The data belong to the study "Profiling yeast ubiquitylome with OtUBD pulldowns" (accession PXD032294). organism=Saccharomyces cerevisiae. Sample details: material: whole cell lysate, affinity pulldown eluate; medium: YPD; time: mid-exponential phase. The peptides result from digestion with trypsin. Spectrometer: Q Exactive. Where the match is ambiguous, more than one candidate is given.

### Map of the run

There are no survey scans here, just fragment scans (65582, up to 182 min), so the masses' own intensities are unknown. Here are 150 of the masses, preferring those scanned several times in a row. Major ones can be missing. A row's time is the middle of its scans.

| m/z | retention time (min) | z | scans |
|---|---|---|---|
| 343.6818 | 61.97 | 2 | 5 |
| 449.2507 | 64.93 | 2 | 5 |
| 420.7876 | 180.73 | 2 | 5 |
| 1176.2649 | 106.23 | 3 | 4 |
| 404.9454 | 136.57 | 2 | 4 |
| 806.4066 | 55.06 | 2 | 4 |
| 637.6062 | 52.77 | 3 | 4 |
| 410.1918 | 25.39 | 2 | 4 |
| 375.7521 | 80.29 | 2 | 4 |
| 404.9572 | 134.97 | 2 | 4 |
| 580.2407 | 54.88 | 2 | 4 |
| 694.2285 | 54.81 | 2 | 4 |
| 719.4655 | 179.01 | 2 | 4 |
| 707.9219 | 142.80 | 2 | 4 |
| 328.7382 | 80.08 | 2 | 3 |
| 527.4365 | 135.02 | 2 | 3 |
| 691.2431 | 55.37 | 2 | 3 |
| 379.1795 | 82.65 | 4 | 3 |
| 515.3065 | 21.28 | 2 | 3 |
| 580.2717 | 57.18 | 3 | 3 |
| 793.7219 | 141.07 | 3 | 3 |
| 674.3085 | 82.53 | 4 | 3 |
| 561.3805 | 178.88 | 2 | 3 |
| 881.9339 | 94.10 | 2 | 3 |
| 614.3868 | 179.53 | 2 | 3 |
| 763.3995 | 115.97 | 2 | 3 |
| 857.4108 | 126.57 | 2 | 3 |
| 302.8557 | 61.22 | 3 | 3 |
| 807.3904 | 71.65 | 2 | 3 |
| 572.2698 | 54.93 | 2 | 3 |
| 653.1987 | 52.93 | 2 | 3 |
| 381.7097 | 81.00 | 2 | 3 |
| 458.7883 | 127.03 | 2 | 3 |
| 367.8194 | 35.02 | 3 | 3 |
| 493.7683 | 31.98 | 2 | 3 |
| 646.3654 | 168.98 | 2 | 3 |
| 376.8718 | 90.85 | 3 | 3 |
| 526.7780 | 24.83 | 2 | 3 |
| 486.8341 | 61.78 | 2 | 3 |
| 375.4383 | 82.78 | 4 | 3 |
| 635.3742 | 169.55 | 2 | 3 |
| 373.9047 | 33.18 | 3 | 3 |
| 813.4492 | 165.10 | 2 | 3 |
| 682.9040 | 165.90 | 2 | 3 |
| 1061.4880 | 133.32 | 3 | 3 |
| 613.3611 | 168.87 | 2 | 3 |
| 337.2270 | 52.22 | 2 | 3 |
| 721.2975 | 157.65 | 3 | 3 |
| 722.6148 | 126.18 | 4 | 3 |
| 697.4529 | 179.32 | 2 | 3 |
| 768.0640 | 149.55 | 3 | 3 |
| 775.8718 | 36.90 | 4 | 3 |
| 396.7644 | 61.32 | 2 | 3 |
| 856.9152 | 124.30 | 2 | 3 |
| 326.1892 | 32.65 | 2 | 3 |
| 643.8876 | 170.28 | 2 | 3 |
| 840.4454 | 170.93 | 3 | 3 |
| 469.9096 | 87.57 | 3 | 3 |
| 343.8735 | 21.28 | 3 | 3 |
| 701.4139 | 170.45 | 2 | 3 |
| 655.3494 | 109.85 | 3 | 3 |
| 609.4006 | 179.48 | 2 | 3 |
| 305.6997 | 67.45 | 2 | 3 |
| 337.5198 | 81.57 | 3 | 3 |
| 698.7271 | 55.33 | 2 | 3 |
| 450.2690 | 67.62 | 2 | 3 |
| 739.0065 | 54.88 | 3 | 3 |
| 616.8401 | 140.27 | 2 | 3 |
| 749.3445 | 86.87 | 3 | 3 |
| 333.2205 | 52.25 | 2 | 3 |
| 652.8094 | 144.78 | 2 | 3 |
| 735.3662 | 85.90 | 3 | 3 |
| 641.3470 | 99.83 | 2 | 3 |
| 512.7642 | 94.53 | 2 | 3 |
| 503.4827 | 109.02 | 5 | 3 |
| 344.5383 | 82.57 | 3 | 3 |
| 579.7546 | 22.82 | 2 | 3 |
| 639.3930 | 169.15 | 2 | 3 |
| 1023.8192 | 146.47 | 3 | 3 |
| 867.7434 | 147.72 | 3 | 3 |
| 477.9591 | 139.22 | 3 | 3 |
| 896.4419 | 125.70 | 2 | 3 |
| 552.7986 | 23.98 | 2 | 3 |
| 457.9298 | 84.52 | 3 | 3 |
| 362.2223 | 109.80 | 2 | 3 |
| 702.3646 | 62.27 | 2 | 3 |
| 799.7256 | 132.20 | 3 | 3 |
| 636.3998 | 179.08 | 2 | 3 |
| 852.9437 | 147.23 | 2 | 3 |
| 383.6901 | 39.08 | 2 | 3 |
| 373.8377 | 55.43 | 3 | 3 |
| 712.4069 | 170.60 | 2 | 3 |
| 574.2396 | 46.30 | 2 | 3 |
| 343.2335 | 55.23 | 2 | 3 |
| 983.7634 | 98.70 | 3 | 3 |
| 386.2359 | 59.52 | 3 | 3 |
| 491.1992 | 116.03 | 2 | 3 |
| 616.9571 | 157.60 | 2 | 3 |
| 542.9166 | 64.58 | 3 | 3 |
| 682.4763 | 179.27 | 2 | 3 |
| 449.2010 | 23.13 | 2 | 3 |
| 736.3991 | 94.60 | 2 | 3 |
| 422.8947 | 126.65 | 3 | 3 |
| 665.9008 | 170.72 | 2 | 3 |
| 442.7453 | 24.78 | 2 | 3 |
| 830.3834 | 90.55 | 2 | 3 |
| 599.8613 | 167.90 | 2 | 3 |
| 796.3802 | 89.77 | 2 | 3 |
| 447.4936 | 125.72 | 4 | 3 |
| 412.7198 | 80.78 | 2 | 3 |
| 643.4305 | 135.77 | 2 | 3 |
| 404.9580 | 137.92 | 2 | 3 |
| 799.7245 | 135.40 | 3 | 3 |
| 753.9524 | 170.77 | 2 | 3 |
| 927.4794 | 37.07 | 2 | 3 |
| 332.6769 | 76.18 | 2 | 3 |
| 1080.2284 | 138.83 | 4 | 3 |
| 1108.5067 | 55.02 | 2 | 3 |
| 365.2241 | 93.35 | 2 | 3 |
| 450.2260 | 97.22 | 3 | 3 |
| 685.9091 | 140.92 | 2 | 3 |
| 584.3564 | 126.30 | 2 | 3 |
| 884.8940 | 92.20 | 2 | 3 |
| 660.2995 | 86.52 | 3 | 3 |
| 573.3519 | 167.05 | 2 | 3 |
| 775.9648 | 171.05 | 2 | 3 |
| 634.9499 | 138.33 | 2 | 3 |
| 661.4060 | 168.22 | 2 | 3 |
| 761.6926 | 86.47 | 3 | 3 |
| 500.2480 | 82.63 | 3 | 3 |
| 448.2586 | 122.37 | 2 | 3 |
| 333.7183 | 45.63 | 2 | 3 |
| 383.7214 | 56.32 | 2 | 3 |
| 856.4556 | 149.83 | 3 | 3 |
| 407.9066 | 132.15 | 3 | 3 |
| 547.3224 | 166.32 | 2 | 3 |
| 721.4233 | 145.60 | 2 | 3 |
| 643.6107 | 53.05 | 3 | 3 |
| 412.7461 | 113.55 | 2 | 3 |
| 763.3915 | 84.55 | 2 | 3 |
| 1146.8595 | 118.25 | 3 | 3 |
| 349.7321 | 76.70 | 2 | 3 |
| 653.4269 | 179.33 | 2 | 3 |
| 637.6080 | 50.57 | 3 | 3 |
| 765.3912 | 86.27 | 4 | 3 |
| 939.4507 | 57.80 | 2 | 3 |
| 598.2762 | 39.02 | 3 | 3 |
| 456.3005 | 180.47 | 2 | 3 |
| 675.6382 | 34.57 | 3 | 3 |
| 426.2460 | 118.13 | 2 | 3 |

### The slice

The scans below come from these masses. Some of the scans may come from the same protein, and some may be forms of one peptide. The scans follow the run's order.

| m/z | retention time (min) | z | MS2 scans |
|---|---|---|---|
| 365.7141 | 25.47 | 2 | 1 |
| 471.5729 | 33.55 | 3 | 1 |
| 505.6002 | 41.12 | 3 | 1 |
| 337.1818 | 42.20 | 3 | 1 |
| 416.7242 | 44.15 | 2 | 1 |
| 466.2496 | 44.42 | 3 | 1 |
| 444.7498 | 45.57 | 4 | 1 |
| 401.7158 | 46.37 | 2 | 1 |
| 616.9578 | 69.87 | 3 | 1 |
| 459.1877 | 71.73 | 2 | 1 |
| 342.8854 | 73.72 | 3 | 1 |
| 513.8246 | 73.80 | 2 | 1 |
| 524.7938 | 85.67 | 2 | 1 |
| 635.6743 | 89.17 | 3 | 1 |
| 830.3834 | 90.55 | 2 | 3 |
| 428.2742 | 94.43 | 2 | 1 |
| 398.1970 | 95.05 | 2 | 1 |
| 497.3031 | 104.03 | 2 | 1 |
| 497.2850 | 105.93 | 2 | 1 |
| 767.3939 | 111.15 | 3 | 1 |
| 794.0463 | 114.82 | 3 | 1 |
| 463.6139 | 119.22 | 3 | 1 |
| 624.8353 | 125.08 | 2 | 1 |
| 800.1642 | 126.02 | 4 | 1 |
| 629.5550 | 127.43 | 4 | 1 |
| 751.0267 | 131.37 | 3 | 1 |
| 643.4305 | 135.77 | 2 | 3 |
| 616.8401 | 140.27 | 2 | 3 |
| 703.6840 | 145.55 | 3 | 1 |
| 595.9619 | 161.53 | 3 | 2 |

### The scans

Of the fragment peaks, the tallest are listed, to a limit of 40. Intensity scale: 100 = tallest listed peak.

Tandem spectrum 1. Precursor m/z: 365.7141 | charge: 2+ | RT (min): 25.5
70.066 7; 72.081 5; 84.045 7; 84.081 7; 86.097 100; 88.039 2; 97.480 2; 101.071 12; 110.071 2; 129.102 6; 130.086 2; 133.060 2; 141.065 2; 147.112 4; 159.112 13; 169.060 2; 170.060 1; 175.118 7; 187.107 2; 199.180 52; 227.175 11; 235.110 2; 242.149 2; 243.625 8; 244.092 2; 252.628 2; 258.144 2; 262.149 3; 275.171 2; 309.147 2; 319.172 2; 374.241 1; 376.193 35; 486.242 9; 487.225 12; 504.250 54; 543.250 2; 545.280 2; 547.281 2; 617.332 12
Annotation: y1 175.118, y2 262.149, y3 319.172, y4 376.193, y5 504.250, y5++ 252.628, y6 617.332, b2 227.175, y5-H2O 486.242, y5-NH3 487.225, y5-H2O++ 243.625, a2 199.180, int(LQ) 242.149, Imm-Q-NH3 84.045, Imm-L/I 86.097, Imm-Q 101.071
Hits:
  LLQGGSR, high, 99%
Protein: Putative aldehyde dehydrogenase-like protein YHR039C (MSC7, P38694)

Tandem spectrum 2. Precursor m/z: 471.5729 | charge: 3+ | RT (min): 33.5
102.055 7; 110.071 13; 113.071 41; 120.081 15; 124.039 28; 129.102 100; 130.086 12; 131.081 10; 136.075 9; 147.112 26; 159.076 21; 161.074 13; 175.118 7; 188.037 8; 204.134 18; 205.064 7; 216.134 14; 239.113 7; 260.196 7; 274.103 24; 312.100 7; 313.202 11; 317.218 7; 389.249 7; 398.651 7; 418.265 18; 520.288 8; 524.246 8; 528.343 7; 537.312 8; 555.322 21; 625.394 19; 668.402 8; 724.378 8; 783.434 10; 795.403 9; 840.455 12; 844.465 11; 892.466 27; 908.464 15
Annotation: y1 147.112, y2 389.249, y3 520.288, y5 724.378, y7 892.466, b2 205.064, y1-H2O 129.102, y1-NH3 130.086, Imm-F 120.081
Hits:
  GM(+15.99)TSKPAGFMK(+114.04)K, fairly high, 90%
Protein: Small ribosomal subunit protein uS19 (RPS15, Q01855)

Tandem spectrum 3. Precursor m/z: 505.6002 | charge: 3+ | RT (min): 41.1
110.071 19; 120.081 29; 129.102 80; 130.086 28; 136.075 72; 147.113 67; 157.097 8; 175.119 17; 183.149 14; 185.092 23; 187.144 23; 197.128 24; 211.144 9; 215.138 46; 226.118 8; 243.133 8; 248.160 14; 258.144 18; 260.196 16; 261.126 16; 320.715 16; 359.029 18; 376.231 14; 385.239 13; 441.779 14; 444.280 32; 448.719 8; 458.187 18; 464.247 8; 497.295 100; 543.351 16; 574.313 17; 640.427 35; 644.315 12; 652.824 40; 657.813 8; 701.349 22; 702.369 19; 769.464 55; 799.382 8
Annotation: y1 147.113, y5 574.313, y6 702.369, y12++ 652.824, y13++ 701.349, b2 211.144, y1-H2O 129.102, y1-NH3 130.086, y2-H2O 258.144, y8-NH3++ 464.247, y12-NH3++ 644.315, a2 183.149, int(PSASD) 458.187
Hits:
  LPSASDNKQNALEK, fairly high, 90%
Protein: Protein SSD1 (SSD1, P24276)

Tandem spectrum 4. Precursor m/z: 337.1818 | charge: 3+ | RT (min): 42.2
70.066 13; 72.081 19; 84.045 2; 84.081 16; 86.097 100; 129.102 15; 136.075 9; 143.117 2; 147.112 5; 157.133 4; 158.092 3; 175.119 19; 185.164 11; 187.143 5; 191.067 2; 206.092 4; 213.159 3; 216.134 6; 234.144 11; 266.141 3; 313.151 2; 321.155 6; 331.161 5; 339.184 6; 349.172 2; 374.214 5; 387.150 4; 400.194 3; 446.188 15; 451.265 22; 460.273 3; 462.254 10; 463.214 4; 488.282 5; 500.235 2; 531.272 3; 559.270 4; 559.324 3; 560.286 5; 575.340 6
Annotation: y1 175.119, y3 451.265, b2 216.134, b3 331.161, b4 446.188, b5 559.270, y1-NH3 158.092, y2-NH3 321.155, b3-H2O 313.151, a5 531.272, Imm-K-NH3 84.081, Imm-L/I 86.097, Imm-Y 136.075
Hits:
  SKDDIIYR, high, 99%
Protein: S-methylmethionine permease 1 (MMP1, Q12372)

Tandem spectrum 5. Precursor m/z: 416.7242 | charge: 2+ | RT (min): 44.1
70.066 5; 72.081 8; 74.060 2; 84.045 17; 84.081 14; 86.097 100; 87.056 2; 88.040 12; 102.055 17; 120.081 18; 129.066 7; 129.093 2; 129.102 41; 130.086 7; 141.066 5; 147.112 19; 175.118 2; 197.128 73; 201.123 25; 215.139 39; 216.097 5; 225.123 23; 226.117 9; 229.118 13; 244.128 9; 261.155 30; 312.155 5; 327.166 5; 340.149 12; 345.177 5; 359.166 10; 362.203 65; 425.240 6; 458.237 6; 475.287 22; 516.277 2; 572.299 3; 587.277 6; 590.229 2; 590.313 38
Annotation: y1 147.112, y2 261.155, y3 362.203, y4 475.287, y5 590.313, y1-H2O 129.102, y1-NH3 130.086, y2-NH3 244.128, y3-NH3 345.177, b2-H2O 225.123, b3-H2O 340.149, a1 102.055, a2 215.139, int(LD-CO) 201.123, int(TN) 216.097, int(LD) 229.118, Imm-T 74.060, Imm-E-H2O 84.045, Imm-K-NH3 84.081, Imm-L/I 86.097, Imm-N 87.056, Imm-D 88.040
Hits:
  ELDITNK, high, 99%
Protein: Hydroxymethylglutaryl-CoA synthase (ERG13, P54839)

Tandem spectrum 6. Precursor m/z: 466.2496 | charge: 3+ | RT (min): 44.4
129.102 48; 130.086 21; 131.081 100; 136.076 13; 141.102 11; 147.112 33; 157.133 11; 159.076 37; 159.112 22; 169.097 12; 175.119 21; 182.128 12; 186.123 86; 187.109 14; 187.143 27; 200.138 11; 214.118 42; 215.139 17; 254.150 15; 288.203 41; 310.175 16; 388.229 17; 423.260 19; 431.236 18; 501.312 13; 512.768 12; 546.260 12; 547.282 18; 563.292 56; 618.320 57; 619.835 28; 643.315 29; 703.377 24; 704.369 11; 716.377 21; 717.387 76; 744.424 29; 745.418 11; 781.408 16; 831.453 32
Annotation: y1 147.112, y2 310.175, y3 423.260, y6 781.408, y8++ 512.768, y9++ 563.292, y10++ 619.835, b2 159.076, y1-H2O 129.102, y1-NH3 130.086, b3-H2O 254.150, a2 131.081, Imm-Y 136.076
Hits:
  SAITDKDKDLYK, high, 99%
Protein: Suppressor of lethality of KEX2 GAS1 double null mutant protein 1 (SKG1, P36169)

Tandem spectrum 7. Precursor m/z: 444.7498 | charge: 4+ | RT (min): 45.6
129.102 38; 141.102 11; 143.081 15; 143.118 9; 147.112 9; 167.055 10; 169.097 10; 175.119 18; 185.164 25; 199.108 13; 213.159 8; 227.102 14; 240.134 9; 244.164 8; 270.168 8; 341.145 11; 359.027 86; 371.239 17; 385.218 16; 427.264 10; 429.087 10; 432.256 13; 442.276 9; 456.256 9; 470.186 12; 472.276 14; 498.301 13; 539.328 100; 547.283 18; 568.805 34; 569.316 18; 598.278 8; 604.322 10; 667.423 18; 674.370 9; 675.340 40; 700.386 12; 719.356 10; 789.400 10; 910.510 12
Annotation: y1 175.119, y3 371.239, y4 442.276, y5 539.328, y5++ 270.168, y6 667.423, y8 910.510, y10++ 568.805, y11++ 604.322, b2 143.081, b3 385.218, b4 498.301, int(AAP) 240.134, int(PEN) 341.145, int(AK(+114.04)L) 427.264, int(PENE) 470.186, int(PENEK) 598.278
Hits:
  AAK(+114.04)LAAPENEKPAPVR, fairly high, 90%
Protein: Small ribosomal subunit protein uS19 (RPS15, Q01855)

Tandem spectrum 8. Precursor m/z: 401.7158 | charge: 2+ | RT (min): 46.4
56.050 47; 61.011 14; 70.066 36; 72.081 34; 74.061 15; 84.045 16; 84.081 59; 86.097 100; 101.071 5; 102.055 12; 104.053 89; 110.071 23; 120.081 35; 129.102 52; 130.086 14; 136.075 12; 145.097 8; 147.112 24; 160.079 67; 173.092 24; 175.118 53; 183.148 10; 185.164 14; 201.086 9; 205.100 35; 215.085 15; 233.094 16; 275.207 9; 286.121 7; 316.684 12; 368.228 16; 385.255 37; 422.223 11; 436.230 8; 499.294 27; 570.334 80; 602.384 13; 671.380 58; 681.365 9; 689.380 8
Annotation: y1 175.118, y3 385.255, y4 499.294, y5 570.334, y6 671.380, b2 233.094, y3-NH3 368.228, b2-H2O 215.085, b3-H2O 286.121, a2 205.100, int(TA-CO) 145.097, int(TA) 173.092, Imm-P 70.066, Imm-T 74.061, Imm-L/I 86.097, Imm-M 104.053
Hits:
  MTANPLR, high, 99%
Protein: Putative aldehyde dehydrogenase-like protein YHR039C (MSC7, P38694)

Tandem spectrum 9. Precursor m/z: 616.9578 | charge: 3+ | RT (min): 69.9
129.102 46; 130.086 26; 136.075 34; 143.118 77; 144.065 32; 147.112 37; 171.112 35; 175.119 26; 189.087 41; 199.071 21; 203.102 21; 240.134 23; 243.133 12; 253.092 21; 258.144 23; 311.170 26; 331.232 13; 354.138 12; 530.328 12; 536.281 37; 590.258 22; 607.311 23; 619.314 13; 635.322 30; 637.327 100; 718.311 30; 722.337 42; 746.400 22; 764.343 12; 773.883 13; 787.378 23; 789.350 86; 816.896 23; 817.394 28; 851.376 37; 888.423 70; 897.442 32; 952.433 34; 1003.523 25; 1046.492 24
Annotation: y1 147.112, y3 331.232, y5 607.311, y6 722.337, y7 851.376, y8 952.433, b2 171.112, b5 536.281, b6 637.327, b8 897.442, y1-H2O 129.102, y1-NH3 130.086, y7-CH4SO 787.378, y8-CH4SO 888.423, b6-H2O 619.314, a2 143.118, int(HD) 253.092, int(HDT) 354.138, Imm-Y 136.075
Hits:
  AVIHDTPYTEDM(+15.99)EALK, fairly high, 90%
Protein: Protein SSD1 (SSD1, P24276)

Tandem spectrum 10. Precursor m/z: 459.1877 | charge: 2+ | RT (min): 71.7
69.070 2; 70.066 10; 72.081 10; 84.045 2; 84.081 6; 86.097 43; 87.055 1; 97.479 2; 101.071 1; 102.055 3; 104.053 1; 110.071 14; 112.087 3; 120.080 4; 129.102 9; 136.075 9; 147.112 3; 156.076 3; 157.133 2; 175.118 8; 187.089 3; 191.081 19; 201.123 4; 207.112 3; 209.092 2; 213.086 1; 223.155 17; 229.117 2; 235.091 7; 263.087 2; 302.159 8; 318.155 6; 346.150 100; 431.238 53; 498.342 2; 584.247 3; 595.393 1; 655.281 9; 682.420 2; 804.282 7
Annotation: y1 175.118, y4 584.247, y5 655.281, y6 804.282, b2 263.087, a2 235.091, Imm-L/I 86.097, Imm-M 104.053, Imm-R-NH3 112.087, Imm-Y 136.075
Hits:
  IC(+45.99)AYMDR, fairly high, 95%
Protein: S-methylmethionine permease 1 (MMP1, Q12372)

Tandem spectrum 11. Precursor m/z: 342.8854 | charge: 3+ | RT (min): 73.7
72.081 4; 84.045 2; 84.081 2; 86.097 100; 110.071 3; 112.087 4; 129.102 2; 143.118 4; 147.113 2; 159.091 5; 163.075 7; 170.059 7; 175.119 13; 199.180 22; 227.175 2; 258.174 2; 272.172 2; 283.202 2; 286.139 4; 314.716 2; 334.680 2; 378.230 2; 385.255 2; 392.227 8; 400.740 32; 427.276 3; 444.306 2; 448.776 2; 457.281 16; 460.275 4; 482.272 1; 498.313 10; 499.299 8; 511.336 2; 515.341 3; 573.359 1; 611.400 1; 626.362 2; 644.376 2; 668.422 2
Annotation: y1 175.119, y3 444.306, y5++ 314.716, y8++ 457.281, b3 286.139, y3-NH3 427.276, y5-NH3 611.400, a2 143.118, int(LL-CO) 199.180, int(LL) 227.175, Imm-L/I 86.097, Imm-R-NH3 112.087
Hits:
  LGDLALLRR, medium, 65%
  LGDLLALRR, very low, 30%
The order of two neighbouring residues is in doubt.
Protein: Protein SSD1 (SSD1, P24276), if the peptide is right

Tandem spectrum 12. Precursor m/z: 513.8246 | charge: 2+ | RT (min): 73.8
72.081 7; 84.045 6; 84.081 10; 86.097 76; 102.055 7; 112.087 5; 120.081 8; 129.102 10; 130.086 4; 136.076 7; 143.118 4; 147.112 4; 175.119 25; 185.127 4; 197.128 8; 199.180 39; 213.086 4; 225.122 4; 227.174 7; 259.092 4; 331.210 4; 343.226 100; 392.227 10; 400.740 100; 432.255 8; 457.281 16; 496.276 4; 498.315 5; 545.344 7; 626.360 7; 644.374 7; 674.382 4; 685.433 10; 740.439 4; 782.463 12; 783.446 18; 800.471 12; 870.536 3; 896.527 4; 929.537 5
Annotation: y1 175.119, y8++ 457.281, y8-NH3 896.527, a2 143.118, Imm-L/I 86.097, Imm-R-NH3 112.087
Hits:
  LGDLALLRR, low, 55%
  IRIEQIVR, very low, 5%
Different peptides fit this precursor.
Protein: Protein SSD1 (SSD1, P24276), if the peptide is right

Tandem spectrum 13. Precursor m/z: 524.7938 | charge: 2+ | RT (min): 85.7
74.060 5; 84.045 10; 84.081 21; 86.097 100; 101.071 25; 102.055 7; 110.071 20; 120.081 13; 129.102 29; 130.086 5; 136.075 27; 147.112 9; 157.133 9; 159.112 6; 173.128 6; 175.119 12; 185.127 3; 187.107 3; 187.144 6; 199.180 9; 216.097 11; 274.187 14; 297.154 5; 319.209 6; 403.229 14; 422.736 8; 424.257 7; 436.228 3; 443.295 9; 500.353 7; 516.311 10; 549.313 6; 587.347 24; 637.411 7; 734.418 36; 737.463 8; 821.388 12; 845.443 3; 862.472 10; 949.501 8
Annotation: y1 175.119, y2 274.187, y3 403.229, y4 516.311, y5 587.347, y6 734.418, y7 862.472, y8 949.501, b2 187.107, y7-NH3 845.443, y7-H2O++ 422.736, b3-H2O 297.154, a2 159.112, int(AI-CO) 157.133, int(AI) 185.127, int(SQ) 216.097, Imm-E-H2O 84.045, Imm-L/I 86.097, Imm-Q 101.071, Imm-E 102.055, Imm-F 120.081
Hits:
  VSQFAIEVR, high, 99%
Protein: CCR4-associated factor 16 (CAF16, P43569)

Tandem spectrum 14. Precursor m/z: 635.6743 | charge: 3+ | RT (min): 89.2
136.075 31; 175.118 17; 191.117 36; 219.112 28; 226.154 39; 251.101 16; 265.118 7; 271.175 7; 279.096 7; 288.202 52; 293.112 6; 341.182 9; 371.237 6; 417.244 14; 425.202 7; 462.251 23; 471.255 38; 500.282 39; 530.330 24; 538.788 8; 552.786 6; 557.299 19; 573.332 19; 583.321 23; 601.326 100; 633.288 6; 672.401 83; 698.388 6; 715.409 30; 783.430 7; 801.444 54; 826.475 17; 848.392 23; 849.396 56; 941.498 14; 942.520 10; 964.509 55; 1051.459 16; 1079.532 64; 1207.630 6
Annotation: y1 175.118, y2 288.202, y3 417.244, y4 530.330, y6 672.401, y7 801.444, y8 964.509, y9 1079.532, y10 1207.630, b3 371.237, b4 500.282, b5 601.326, b7 826.475, b8 941.498, b8++ 471.255, b9++ 552.786, y2-NH3 271.175, y7-H2O 783.430, b5-H2O 583.321, b6-NH3++ 341.182, b8-H2O++ 462.251, a5 573.332, int(PK) 226.154, int(DY-CO) 251.101, int(YE-CO) 265.118, int(DY) 279.096, int(YE) 293.112, int(PKDYE) 633.288, Imm-Y 136.075
Hits:
  RITETPKDYEAAIELR, high, 99%
Protein: Hydroxymethylglutaryl-CoA synthase (ERG13, P54839)

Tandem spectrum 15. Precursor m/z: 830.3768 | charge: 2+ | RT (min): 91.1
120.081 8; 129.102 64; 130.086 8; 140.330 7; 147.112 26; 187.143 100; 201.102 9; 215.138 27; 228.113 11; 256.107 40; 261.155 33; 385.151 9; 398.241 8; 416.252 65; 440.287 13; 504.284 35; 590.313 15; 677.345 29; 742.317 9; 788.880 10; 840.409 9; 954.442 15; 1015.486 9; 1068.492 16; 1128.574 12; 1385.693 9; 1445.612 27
Annotation: y1 147.112, y2 261.155, y5 590.313, y6 677.345, y7 840.409, y8 954.442, y9 1068.492, y12 1445.612, b2 215.138, y1-H2O 129.102, y1-NH3 130.086, a2 187.143, Imm-F 120.081
Hits:
  TLDDFNNYSSEINK, high, 99%
Protein: 1,3-beta-glucanosyltransferase GAS1 (GAS1, P22146)

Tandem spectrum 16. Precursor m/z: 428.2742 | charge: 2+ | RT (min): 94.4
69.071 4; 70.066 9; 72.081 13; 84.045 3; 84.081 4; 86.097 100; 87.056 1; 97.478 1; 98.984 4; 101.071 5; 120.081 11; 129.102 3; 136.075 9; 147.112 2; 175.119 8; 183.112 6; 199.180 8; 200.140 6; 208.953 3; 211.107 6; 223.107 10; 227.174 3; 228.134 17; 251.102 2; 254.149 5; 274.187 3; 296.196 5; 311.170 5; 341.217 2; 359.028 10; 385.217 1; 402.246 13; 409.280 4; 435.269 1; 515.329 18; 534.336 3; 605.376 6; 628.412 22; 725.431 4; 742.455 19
Annotation: y1 175.119, y2 274.187, y3 402.246, y4 515.329, y5 628.412, y6 742.455, b2 228.134, b3 341.217, y3-NH3 385.217, y6-NH3 725.431, b2-NH3 211.107, a2 200.140, int(LL-CO) 199.180, int(LL) 227.174, Imm-V 72.081, Imm-Q-NH3 84.045, Imm-L/I 86.097, Imm-N 87.056, Imm-Q 101.071
Hits:
  INLLQVR, high, 99%
Protein: Suppressor of lethality of KEX2 GAS1 double null mutant protein 1 (SKG1, P36169)

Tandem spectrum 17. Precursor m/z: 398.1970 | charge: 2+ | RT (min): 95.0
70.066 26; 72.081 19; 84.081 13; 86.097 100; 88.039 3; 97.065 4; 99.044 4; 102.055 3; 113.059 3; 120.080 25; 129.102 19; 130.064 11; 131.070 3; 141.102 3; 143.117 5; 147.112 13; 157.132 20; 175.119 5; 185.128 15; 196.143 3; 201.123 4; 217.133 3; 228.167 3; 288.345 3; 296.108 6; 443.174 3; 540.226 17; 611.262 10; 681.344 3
Annotation: y1 147.112, y2 296.108, y3 443.174, y4 540.226, y5 611.262, b2 185.128, y1-H2O 129.102, a2 157.132, a3 228.167, Imm-P 70.066, Imm-K-NH3 84.081, Imm-L/I 86.097, Imm-F 120.080
Hits:
  LAAPFC(+45.99)K, high, 99%
Protein: DnaJ-like chaperone JEM1 (JEM1, P40358)

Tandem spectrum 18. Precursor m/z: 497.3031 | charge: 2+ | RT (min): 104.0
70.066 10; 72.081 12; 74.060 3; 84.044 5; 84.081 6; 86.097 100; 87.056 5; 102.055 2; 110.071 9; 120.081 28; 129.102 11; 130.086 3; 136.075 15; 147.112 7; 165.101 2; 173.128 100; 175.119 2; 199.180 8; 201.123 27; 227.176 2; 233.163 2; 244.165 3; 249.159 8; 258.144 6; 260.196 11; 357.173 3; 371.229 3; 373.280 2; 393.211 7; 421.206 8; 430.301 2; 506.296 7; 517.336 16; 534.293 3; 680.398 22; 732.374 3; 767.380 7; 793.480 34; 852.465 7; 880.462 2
Annotation: y1 147.112, y2 260.196, y3 373.280, y4 430.301, y5 517.336, y6 680.398, y7 793.480, b2 201.123, y1-H2O 129.102, y1-NH3 130.086, a2 173.128, int(IL-CO) 199.180, int(IL) 227.176, int(SGI) 258.144, int(SGII) 371.229, int(LYSG) 421.206, Imm-K-NH3 84.081, Imm-L/I 86.097, Imm-Y 136.075
Hits:
  SILYSGIIK, high, 99%
Protein: tRNA (34-2'-O)-methyltransferase regulator RTT10 (RTT10, Q08924)

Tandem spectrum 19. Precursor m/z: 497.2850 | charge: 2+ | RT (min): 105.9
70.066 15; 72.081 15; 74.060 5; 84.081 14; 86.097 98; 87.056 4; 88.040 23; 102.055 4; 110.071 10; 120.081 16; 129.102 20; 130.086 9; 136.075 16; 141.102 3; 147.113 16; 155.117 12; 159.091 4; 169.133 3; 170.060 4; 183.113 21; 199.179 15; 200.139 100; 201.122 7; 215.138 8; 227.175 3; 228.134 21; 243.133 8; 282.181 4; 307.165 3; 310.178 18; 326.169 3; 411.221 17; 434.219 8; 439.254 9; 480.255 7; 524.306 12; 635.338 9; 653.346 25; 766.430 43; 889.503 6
Annotation: y1 147.113, y2 310.178, y3 411.221, y4 524.306, y5 653.346, y6 766.430, b2 228.134, y1-H2O 129.102, y1-NH3 130.086, y5-H2O 635.338, a1 87.056, a2 200.139, int(LL-CO) 199.179, int(LT) 215.138, int(LL) 227.175, int(LE) 243.133, Imm-T 74.060, Imm-K-NH3 84.081, Imm-L/I 86.097, Imm-E 102.055, Imm-Y 136.075
Hits:
  NLLELTYK, high, 99%
Protein: ERAD-associated E3 ubiquitin-protein ligase component HRD3 (HRD3, Q05787)

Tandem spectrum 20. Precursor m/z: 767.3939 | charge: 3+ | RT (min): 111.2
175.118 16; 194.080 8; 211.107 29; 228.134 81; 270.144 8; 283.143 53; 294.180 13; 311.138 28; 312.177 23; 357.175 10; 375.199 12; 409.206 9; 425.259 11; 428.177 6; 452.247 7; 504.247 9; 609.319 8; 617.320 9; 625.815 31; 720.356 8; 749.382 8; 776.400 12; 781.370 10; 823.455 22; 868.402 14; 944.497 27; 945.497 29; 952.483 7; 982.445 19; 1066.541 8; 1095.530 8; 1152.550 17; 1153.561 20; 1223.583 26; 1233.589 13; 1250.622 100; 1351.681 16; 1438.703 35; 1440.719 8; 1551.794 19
Annotation: y1 175.118, y2 312.177, y3 425.259, y7 823.455, y8 952.483, y9 1066.541, y10 1153.561, y11 1250.622, y11++ 625.815, y12 1351.681, y13 1438.703, y14 1551.794, y14++ 776.400, b2 228.134, b3 375.199, b7 749.382, y11-NH3 1233.589, b2-NH3 211.107, int(PSNE) 428.177
Hits:
  VQFSTSVLSTPSNEGNNLIHR, high, 99%
Protein: S-methylmethionine permease 1 (MMP1, Q12372)

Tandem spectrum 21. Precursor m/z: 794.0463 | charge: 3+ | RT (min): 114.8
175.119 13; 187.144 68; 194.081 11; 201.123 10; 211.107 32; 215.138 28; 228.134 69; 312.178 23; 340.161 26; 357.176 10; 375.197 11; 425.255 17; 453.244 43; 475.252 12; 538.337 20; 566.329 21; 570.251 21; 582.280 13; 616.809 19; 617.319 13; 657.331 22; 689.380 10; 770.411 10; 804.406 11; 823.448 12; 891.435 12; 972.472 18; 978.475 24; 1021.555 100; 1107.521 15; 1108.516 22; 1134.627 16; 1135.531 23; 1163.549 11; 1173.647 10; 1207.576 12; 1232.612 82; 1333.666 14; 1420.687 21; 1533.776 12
Against scan 20, the neutral mass is about 79.96 Da heavier. Shared peaks include that scan's b2, b3, y1, y2, y3 and y7.
Annotation: y1 175.119, y2 312.178, y3 425.255, y4 538.337, y7 823.448, b2 228.134, b3 375.197, y10-H3PO4 1135.531, y11-H3PO4 1232.612, y11-H3PO4++ 616.809, y12-H3PO4 1333.666, y13-H3PO4 1420.687, y14-H3PO4 1533.776, b2-NH3 211.107
Hits:
  VQFSTSVLSTPS(+79.97)NEGNNLIHR, fairly high, 95%
Protein: S-methylmethionine permease 1 (MMP1, Q12372)

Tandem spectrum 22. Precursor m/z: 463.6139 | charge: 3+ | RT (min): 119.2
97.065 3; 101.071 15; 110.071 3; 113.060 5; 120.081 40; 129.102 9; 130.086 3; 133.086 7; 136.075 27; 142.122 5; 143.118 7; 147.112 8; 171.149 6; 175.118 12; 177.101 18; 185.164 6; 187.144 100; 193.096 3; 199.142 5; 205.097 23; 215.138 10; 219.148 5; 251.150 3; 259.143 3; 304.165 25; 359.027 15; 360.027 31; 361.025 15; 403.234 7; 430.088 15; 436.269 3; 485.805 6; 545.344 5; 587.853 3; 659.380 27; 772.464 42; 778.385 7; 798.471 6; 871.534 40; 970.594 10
Annotation: y1 175.118, y4 545.344, y5 659.380, y6 772.464, y7 871.534, y7++ 436.269, y8 970.594, y8++ 485.805, y10++ 587.853, b2 215.138, a2 187.144, int(VV-CO) 171.149, int(GF-CO) 177.101, int(VV) 199.142, int(GF) 205.097, int(GFV) 304.165, int(GFVV) 403.234, Imm-F 120.081
Hits:
  TLGFVVINEIKR, high, 99%
Protein: Protein SSD1 (SSD1, P24276)

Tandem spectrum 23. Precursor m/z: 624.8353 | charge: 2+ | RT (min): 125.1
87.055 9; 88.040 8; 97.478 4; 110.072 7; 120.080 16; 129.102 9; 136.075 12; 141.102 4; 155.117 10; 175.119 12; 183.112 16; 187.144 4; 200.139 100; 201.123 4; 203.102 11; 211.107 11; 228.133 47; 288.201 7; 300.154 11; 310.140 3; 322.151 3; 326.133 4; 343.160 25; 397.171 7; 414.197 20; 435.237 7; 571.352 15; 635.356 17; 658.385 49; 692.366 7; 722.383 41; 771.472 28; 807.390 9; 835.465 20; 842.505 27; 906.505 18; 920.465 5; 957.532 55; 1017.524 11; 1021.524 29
Annotation: y1 175.119, y2 322.151, y3 435.237, y5 635.356, y6 722.383, y7 835.465, y8 906.505, y9 1021.524, b2 228.133, b3 343.160, b4 414.197, y5-CH4SO 571.352, y6-CH4SO 658.385, y7-CH4SO 771.472, y8-CH4SO 842.505, y9-CH4SO 957.532, b2-NH3 211.107, b3-NH3 326.133, b4-NH3 397.171, a1 87.055, a2 200.139, int(LS-H2O) 183.112, int(LS) 201.123, int(LDA) 300.154, Imm-D 88.040
Hits:
  NLDALSSIIM(+15.99)R, high, 99%
Protein: Putative aldehyde dehydrogenase-like protein YHR039C (MSC7, P38694)

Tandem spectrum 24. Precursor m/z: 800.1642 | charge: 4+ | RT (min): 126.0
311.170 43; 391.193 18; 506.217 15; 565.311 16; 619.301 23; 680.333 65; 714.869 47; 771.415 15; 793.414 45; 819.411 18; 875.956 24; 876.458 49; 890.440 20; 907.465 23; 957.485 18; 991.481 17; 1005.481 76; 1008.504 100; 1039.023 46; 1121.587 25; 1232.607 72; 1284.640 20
Annotation: y4 565.311, y5 680.333, y6 793.414, y7 907.465, y8 1008.504, y9 1121.587, y10 1284.640, b16++ 875.956, b17++ 957.485, b18++ 1039.023, y7-NH3 890.440, y8-NH3 991.481, int(DKF) 391.193, b16++ isotope 876.458
Hits:
  KNFKPQGSIEHLQSGVYYLTNIDDKFR, fairly high, 90%
Protein: Hydroxymethylglutaryl-CoA synthase (ERG13, P54839)

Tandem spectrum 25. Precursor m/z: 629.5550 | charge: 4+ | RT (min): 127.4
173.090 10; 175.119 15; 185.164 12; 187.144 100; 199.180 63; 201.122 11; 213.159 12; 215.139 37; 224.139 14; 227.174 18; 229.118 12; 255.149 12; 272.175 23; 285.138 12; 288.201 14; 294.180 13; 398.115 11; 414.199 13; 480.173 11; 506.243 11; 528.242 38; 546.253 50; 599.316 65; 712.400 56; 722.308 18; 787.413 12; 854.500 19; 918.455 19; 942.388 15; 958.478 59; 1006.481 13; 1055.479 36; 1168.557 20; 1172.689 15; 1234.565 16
Annotation: y6 787.413, y7 918.455, y10 1234.565, b2 227.174, b9 1055.479, b9++ 528.242, b10 1168.557, a2 199.180
Hits:
  LLM(+15.99)SDHQVDLINDSMQEFHVK, fairly high, 90%
Protein: Ubiquitin-conjugating enzyme E2-24 kDa (UBC8, P28263)

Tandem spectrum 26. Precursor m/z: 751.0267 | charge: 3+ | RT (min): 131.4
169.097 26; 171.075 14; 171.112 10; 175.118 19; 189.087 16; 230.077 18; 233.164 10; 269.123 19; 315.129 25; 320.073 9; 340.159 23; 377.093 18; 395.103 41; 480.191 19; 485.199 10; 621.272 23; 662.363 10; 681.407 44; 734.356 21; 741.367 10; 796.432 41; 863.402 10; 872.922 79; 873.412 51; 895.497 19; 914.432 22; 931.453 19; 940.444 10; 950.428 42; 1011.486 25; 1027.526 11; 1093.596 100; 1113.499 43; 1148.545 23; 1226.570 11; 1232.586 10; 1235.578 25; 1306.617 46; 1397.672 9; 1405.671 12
Annotation: y5 621.272, y6 734.356, y7 863.402, y8 950.428, y9 1113.499, y10 1226.570, y18++ 1011.486, b2 230.077, b5 485.199, int(QEG) 315.129
Hits:
  NDSPAIQEGLLYSELSEEEK, fairly high, 90%
Protein: S-methylmethionine permease 1 (MMP1, Q12372)

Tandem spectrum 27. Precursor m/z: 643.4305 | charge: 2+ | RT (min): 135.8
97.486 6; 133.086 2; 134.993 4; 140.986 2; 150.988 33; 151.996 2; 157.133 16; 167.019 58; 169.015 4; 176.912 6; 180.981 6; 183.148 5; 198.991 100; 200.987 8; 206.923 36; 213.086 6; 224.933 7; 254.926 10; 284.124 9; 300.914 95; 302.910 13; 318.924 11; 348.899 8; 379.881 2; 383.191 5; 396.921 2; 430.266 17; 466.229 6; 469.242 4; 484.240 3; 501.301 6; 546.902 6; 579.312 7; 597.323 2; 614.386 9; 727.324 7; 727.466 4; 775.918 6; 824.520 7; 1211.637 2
Annotation: none made
Hits: none found

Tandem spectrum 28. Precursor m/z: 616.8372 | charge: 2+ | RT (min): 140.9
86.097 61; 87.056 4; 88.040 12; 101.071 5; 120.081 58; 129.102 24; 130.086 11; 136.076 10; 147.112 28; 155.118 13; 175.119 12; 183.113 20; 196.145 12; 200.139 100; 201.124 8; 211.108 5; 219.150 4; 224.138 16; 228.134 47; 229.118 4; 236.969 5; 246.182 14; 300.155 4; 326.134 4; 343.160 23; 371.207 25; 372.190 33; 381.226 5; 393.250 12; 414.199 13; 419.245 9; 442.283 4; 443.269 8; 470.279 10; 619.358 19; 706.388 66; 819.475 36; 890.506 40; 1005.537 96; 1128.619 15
Compared with scan 23, the neutral mass is about 16.00 Da lighter. Shared peaks include scan 23's b2, b3, b4 and y1. Moved by the same mass: that scan's y3 to 419.245, y5 to 619.358, y6 to 706.388, y7 to 819.475, y8 to 890.506.
Annotation: y1 175.119, y3 419.245, y5 619.358, y6 706.388, y7 819.475, y8 890.506, y9 1005.537, b2 228.134, b3 343.160, b4 414.199, b2-NH3 211.108, b3-NH3 326.134, a1 87.056, a2 200.139, int(LS-H2O) 183.113, int(LS) 201.124, int(LD) 229.118, int(LDA) 300.155, Imm-L/I 86.097, Imm-D 88.040
Hits:
  NLDALSSIIMR, high, 99%
Protein: Putative aldehyde dehydrogenase-like protein YHR039C (MSC7, P38694)

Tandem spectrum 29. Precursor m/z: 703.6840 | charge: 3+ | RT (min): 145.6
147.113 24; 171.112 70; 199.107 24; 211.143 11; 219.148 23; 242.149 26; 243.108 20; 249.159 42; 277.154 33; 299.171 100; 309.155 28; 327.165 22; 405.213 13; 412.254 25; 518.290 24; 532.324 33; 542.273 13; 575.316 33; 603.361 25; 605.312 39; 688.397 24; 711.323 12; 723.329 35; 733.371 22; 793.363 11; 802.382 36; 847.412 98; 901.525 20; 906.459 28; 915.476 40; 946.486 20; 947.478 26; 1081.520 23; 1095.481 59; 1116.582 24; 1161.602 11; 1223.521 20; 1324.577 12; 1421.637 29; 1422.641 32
Annotation: y1 147.113, y5 605.312, y6 733.371, y7 847.412, y8 946.486, y9 1095.481, y11 1324.577, y12 1421.637, y12++ 711.323, b2 171.112, b3 299.171, b4 412.254, b5 575.316, b6 688.397, int(PT) 199.107, int(IP) 211.143, int(IQ) 242.149, int(NQ) 243.108, int(IY-CO) 249.159, int(IY) 277.154, int(PTQ-H2O) 309.155, int(PTQ) 327.165, int(QIY) 405.213, y12 isotope 1422.641
Hits:
  GIQIYIPTQC(+45.99)VNQSELEK, high, 99%
Protein: Hydroxymethylglutaryl-CoA synthase (ERG13, P54839)

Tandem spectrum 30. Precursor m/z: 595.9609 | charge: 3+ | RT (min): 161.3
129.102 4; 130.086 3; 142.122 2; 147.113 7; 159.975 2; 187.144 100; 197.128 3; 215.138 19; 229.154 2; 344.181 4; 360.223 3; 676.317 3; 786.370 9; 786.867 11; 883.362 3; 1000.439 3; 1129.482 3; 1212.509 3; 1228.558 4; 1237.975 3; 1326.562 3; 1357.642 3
Annotation: none made
Hits: unassigned

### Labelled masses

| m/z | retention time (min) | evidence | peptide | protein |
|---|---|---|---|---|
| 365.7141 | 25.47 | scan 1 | LLQGGSR | MSC7 |
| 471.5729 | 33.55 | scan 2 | GM(+15.99)TSKPAGFMK(+114.04)K | RPS15 |
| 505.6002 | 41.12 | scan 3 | LPSASDNKQNALEK | SSD1 |
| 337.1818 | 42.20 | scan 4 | SKDDIIYR | MMP1 |
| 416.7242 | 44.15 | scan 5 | ELDITNK | ERG13 |
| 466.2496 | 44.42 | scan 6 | SAITDKDKDLYK | SKG1 |
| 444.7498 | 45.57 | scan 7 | AAK(+114.04)LAAPENEKPAPVR | RPS15 |
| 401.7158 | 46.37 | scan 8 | MTANPLR | MSC7 |
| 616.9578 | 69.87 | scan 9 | AVIHDTPYTEDM(+15.99)EALK | SSD1 |
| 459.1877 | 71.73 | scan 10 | IC(+45.99)AYMDR | MMP1 |
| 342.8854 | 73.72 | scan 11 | LGDLALLRR (uncertain) | SSD1, if the peptide is right |
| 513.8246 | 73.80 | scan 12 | LGDLALLRR (uncertain) | SSD1, if the peptide is right |
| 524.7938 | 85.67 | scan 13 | VSQFAIEVR | CAF16 |
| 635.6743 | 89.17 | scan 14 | RITETPKDYEAAIELR | ERG13 |
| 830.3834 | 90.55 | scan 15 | TLDDFNNYSSEINK | GAS1 |
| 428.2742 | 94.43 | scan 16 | INLLQVR | SKG1 |
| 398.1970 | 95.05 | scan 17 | LAAPFC(+45.99)K | JEM1 |
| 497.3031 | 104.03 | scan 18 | SILYSGIIK | RTT10 |
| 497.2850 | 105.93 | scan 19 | NLLELTYK | HRD3 |
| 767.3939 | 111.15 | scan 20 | VQFSTSVLSTPSNEGNNLIHR | MMP1 |
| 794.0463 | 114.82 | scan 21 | VQFSTSVLSTPS(+79.97)NEGNNLIHR | MMP1 |
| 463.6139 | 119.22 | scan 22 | TLGFVVINEIKR | SSD1 |
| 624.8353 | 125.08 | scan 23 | NLDALSSIIM(+15.99)R | MSC7 |
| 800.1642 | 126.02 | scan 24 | KNFKPQGSIEHLQSGVYYLTNIDDKFR | ERG13 |
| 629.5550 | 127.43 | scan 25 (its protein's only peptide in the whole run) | LLM(+15.99)SDHQVDLINDSMQEFHVK | UBC8 (rests on one peptide) |
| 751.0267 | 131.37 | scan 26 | NDSPAIQEGLLYSELSEEEK | MMP1 |
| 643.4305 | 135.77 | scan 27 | unknown | - |
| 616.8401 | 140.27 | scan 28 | NLDALSSIIMR | MSC7 |
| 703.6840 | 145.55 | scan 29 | GIQIYIPTQC(+45.99)VNQSELEK | ERG13 |
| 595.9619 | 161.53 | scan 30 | unknown | - |

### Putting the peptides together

- Scans 1, 8, 23 and 28: 3 peptides of Putative aldehyde dehydrogenase-like protein YHR039C (MSC7, P38694). These scans cover residues 369-379, 413-419 and 458-464 of its 644 residues.
- Scans 2 and 7: 2 peptides of Small ribosomal subunit protein uS19 (RPS15, Q01855). These scans cover residues 48-59 and 62-77 of its 142 residues.
- Scans 3, 9 and 22: 3 peptides of Protein SSD1 (SSD1, P24276). These scans cover residues 877-888, 1012-1027 and 1186-1199 of its 1250 residues. Scans 11 and 12 may belong here too.
- Scans 4, 10, 20, 21 and 26: 4 peptides of S-methylmethionine permease 1 (MMP1, Q12372). These scans cover residues 12-32, 40-59, 393-399 and 464-471 of its 583 residues.
- Scans 5, 14, 24 and 29: 4 peptides of Hydroxymethylglutaryl-CoA synthase (ERG13, P54839). These scans cover residues 53-70, 426-432, 436-451 and 458-484 of its 491 residues.
- Scans 6 and 16: 2 peptides of Suppressor of lethality of KEX2 GAS1 double null mutant protein 1 (SKG1, P36169). These scans cover residues 124-130 and 304-315 of its 355 residues.